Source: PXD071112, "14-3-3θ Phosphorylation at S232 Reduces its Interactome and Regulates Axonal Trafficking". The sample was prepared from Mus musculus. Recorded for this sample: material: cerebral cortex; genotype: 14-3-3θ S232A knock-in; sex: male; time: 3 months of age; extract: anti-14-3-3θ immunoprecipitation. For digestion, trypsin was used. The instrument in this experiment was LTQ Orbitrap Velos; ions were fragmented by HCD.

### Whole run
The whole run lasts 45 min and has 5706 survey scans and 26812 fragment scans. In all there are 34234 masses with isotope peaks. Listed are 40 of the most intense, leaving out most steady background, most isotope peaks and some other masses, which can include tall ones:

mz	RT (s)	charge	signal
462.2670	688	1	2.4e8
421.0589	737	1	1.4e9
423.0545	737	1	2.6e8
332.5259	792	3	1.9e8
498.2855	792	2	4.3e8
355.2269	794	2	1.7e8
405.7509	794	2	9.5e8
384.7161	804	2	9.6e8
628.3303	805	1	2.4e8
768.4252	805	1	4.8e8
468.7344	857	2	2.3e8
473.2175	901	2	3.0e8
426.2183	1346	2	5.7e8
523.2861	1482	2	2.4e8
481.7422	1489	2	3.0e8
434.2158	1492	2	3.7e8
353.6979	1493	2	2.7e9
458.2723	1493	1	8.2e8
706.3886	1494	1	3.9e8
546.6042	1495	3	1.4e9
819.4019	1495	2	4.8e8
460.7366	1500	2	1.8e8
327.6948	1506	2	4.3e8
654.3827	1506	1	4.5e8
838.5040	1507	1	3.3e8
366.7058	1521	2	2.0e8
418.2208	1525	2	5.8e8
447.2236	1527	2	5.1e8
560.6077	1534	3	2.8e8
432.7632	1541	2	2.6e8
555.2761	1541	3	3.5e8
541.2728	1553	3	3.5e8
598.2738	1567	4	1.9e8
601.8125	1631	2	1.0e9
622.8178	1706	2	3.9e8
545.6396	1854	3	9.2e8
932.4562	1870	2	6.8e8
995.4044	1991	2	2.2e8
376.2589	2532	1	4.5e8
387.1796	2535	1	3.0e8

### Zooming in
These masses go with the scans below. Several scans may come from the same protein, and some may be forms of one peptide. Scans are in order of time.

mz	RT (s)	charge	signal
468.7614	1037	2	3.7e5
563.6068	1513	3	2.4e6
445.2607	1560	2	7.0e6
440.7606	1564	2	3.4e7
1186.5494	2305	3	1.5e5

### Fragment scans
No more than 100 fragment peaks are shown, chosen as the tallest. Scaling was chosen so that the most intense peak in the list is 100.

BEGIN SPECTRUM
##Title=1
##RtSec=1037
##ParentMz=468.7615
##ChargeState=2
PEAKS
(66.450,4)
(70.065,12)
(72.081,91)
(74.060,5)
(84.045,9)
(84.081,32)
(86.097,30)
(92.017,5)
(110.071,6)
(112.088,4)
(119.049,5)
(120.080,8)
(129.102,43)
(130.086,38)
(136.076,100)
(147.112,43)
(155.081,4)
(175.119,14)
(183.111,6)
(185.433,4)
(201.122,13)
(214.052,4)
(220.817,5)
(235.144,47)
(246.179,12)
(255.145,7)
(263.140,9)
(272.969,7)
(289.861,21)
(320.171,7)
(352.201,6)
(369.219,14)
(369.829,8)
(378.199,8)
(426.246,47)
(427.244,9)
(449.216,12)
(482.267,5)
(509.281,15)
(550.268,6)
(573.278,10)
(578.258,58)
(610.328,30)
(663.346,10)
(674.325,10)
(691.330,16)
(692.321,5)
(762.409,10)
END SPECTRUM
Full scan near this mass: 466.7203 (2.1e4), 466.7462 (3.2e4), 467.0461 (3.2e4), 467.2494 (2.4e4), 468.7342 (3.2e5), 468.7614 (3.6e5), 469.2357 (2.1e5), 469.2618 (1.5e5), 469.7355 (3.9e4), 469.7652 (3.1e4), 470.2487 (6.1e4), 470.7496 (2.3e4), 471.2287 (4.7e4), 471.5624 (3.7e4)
Leading candidate: no peptide assigned

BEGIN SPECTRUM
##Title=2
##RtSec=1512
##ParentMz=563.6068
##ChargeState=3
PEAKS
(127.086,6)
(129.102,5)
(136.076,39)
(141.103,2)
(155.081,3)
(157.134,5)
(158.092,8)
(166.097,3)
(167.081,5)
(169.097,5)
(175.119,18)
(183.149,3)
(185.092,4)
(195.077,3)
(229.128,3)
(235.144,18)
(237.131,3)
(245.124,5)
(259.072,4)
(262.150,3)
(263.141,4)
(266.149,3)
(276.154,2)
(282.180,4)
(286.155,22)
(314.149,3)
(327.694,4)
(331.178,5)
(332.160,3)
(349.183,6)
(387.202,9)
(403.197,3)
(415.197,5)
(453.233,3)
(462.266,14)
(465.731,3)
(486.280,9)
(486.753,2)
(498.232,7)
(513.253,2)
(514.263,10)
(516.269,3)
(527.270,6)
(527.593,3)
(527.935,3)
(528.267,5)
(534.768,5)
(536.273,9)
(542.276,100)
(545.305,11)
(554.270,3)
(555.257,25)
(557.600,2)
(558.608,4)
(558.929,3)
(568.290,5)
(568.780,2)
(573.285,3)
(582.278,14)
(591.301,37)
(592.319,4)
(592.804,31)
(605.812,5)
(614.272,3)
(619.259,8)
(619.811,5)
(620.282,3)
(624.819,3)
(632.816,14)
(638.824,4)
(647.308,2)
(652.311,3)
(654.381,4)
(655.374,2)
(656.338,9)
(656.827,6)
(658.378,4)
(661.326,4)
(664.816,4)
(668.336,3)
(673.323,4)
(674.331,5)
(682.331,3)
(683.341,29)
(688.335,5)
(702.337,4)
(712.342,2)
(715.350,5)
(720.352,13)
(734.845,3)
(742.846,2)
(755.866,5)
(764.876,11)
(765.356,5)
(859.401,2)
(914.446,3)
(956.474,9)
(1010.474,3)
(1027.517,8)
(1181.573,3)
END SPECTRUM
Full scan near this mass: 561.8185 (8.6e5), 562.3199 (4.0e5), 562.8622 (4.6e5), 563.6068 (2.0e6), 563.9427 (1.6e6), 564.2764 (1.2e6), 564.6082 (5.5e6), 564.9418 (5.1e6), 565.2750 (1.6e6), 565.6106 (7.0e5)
Leading candidate: FSWSFKNNSEISSR
Confidence in the match: 60%
Assignments:
y1: 175.119
y2: 262.150
y3: 349.183
y4: 462.266
y5: 591.301
y10: 1181.573
b10²⁺: 614.272
y1-NH3: 158.092
y2-NH3: 245.124
y3-NH3: 332.160
prec-H2O³⁺: 557.600

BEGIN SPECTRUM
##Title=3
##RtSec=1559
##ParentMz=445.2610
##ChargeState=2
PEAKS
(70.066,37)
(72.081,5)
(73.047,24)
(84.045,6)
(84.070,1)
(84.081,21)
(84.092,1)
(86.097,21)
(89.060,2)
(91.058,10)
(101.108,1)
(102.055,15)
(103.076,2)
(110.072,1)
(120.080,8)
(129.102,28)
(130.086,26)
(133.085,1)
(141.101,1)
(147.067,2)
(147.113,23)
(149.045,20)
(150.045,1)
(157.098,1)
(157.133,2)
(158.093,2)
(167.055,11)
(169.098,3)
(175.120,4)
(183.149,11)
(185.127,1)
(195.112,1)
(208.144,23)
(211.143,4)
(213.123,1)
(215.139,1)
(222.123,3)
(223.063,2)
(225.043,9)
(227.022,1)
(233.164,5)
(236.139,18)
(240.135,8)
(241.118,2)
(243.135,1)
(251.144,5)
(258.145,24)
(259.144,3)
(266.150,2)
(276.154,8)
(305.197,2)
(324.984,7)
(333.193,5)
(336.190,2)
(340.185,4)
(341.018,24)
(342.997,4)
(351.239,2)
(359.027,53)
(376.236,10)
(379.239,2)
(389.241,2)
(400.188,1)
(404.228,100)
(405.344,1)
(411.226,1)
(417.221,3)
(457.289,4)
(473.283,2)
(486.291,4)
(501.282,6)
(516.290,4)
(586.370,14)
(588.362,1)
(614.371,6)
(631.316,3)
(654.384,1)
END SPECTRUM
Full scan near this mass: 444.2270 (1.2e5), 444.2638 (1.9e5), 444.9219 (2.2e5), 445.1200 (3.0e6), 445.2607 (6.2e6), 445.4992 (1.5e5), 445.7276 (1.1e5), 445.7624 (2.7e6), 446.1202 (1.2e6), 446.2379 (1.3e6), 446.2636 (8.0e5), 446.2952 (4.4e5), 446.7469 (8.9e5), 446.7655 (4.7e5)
Leading candidate: unassigned

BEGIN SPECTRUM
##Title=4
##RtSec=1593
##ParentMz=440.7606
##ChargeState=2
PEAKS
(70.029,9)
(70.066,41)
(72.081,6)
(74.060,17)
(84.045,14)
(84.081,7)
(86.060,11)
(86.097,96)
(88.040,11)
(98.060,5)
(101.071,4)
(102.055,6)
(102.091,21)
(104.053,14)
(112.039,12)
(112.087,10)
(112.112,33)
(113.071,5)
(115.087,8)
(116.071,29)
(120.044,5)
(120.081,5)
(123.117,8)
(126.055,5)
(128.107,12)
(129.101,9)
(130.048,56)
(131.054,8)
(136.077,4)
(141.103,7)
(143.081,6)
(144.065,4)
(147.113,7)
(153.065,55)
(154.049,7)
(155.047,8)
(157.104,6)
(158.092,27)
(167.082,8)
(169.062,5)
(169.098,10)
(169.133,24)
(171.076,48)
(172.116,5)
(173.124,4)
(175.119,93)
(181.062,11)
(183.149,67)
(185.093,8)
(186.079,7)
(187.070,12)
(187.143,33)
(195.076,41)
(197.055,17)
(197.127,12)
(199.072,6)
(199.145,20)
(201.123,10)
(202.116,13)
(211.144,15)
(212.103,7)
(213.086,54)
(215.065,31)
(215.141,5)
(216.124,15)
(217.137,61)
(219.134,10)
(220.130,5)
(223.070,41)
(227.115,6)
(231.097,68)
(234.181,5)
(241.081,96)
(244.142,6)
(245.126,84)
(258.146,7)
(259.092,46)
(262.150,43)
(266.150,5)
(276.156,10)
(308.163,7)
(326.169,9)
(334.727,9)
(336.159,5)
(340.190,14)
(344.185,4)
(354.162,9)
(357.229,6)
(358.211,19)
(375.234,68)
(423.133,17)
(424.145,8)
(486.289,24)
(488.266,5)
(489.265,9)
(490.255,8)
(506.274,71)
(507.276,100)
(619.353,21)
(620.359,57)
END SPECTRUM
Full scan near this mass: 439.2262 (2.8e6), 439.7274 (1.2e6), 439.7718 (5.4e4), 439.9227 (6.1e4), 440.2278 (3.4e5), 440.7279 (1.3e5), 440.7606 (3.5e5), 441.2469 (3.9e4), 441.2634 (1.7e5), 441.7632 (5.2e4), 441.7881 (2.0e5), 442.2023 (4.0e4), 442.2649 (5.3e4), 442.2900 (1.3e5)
Leading candidate: (+26)-ALPSPIEK
Confidence in the match: 30%
Source protein: Ig-like domain-containing protein (Q9D8L4), if the peptide is right
Assignments:
y1: 147.113
y2: 276.156
y4: 486.289
b1: 98.060
b2: 211.144
y1-H2O: 129.101
y2-H2O: 258.146
a2: 183.149
immonium P: 70.066
immonium E-H2O: 84.045
immonium K-NH3: 84.081
immonium L/I: 86.097
immonium E: 102.055

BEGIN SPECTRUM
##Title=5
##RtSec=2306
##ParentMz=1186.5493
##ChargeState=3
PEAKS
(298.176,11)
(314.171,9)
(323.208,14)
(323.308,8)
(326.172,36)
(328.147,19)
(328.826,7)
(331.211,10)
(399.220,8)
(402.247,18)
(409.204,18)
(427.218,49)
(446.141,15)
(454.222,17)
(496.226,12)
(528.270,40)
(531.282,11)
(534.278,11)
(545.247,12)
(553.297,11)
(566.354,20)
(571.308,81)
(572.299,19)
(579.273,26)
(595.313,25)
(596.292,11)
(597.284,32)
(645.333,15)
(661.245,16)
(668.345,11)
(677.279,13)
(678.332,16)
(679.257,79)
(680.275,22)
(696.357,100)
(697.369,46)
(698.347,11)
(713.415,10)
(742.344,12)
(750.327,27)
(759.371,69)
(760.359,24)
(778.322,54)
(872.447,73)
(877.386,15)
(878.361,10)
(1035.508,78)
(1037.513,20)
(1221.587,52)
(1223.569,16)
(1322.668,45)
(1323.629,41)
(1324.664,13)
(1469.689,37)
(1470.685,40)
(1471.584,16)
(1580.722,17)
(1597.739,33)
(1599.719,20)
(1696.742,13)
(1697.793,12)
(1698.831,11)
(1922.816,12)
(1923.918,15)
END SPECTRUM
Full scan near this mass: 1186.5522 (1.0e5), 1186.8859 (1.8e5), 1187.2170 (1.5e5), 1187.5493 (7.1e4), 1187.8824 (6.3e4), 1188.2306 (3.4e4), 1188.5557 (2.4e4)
Leading candidate: TPEVTC(triox)VVVDVSQDDPEVQFTWYINNEQVR
Confidence in the match: 90%
Assignments:
y3: 402.247
y4: 531.282
y5: 645.333
y6: 759.371
y7: 872.447
y8: 1035.508
y9: 1221.587
y10: 1322.668
y11: 1469.689
y12: 1597.739
b3: 328.147
b4: 427.218
b5: 528.270
b6: 679.257
b7: 778.322
b8: 877.386
y6-NH3: 742.344
y12-NH3: 1580.722
b4-H2O: 409.204
b6-H2O: 661.245
a4: 399.220
a7: 750.327
int(VVD): 314.171
int(PEVQ): 454.222
int(PEVTC(triox)V): 677.279
y11+i: 1470.685

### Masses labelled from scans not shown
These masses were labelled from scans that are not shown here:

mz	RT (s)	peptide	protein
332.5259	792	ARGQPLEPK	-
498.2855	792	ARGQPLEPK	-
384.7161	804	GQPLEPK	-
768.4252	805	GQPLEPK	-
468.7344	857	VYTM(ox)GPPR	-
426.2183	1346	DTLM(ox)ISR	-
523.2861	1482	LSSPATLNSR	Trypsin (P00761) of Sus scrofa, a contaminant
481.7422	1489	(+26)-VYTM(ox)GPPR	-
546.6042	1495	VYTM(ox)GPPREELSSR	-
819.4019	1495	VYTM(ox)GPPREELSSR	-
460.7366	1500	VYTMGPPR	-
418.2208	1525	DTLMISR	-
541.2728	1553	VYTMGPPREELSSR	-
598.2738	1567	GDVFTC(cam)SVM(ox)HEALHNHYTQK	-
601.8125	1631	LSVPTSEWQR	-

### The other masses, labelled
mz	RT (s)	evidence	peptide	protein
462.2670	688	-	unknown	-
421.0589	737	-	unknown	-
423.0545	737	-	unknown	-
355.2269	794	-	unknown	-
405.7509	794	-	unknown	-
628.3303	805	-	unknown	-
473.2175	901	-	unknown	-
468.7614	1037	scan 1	unknown	-
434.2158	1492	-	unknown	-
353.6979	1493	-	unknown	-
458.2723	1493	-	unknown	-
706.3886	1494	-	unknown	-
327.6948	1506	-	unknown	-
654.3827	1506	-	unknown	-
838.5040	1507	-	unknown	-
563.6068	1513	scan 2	FSWSFKNNSEISSR (uncertain)	-
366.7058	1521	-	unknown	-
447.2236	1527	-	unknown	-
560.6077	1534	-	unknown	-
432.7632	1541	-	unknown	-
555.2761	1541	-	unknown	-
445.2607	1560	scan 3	unknown	-
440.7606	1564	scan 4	(+26)-ALPSPIEK (only a guess)	Ig-like domain-containing protein (Q9D8L4), if the peptide is right
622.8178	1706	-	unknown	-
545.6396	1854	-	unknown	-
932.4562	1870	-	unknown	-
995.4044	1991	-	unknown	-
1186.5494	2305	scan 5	TPEVTC(triox)VVVDVSQDDPEVQFTWYINNEQVR	-
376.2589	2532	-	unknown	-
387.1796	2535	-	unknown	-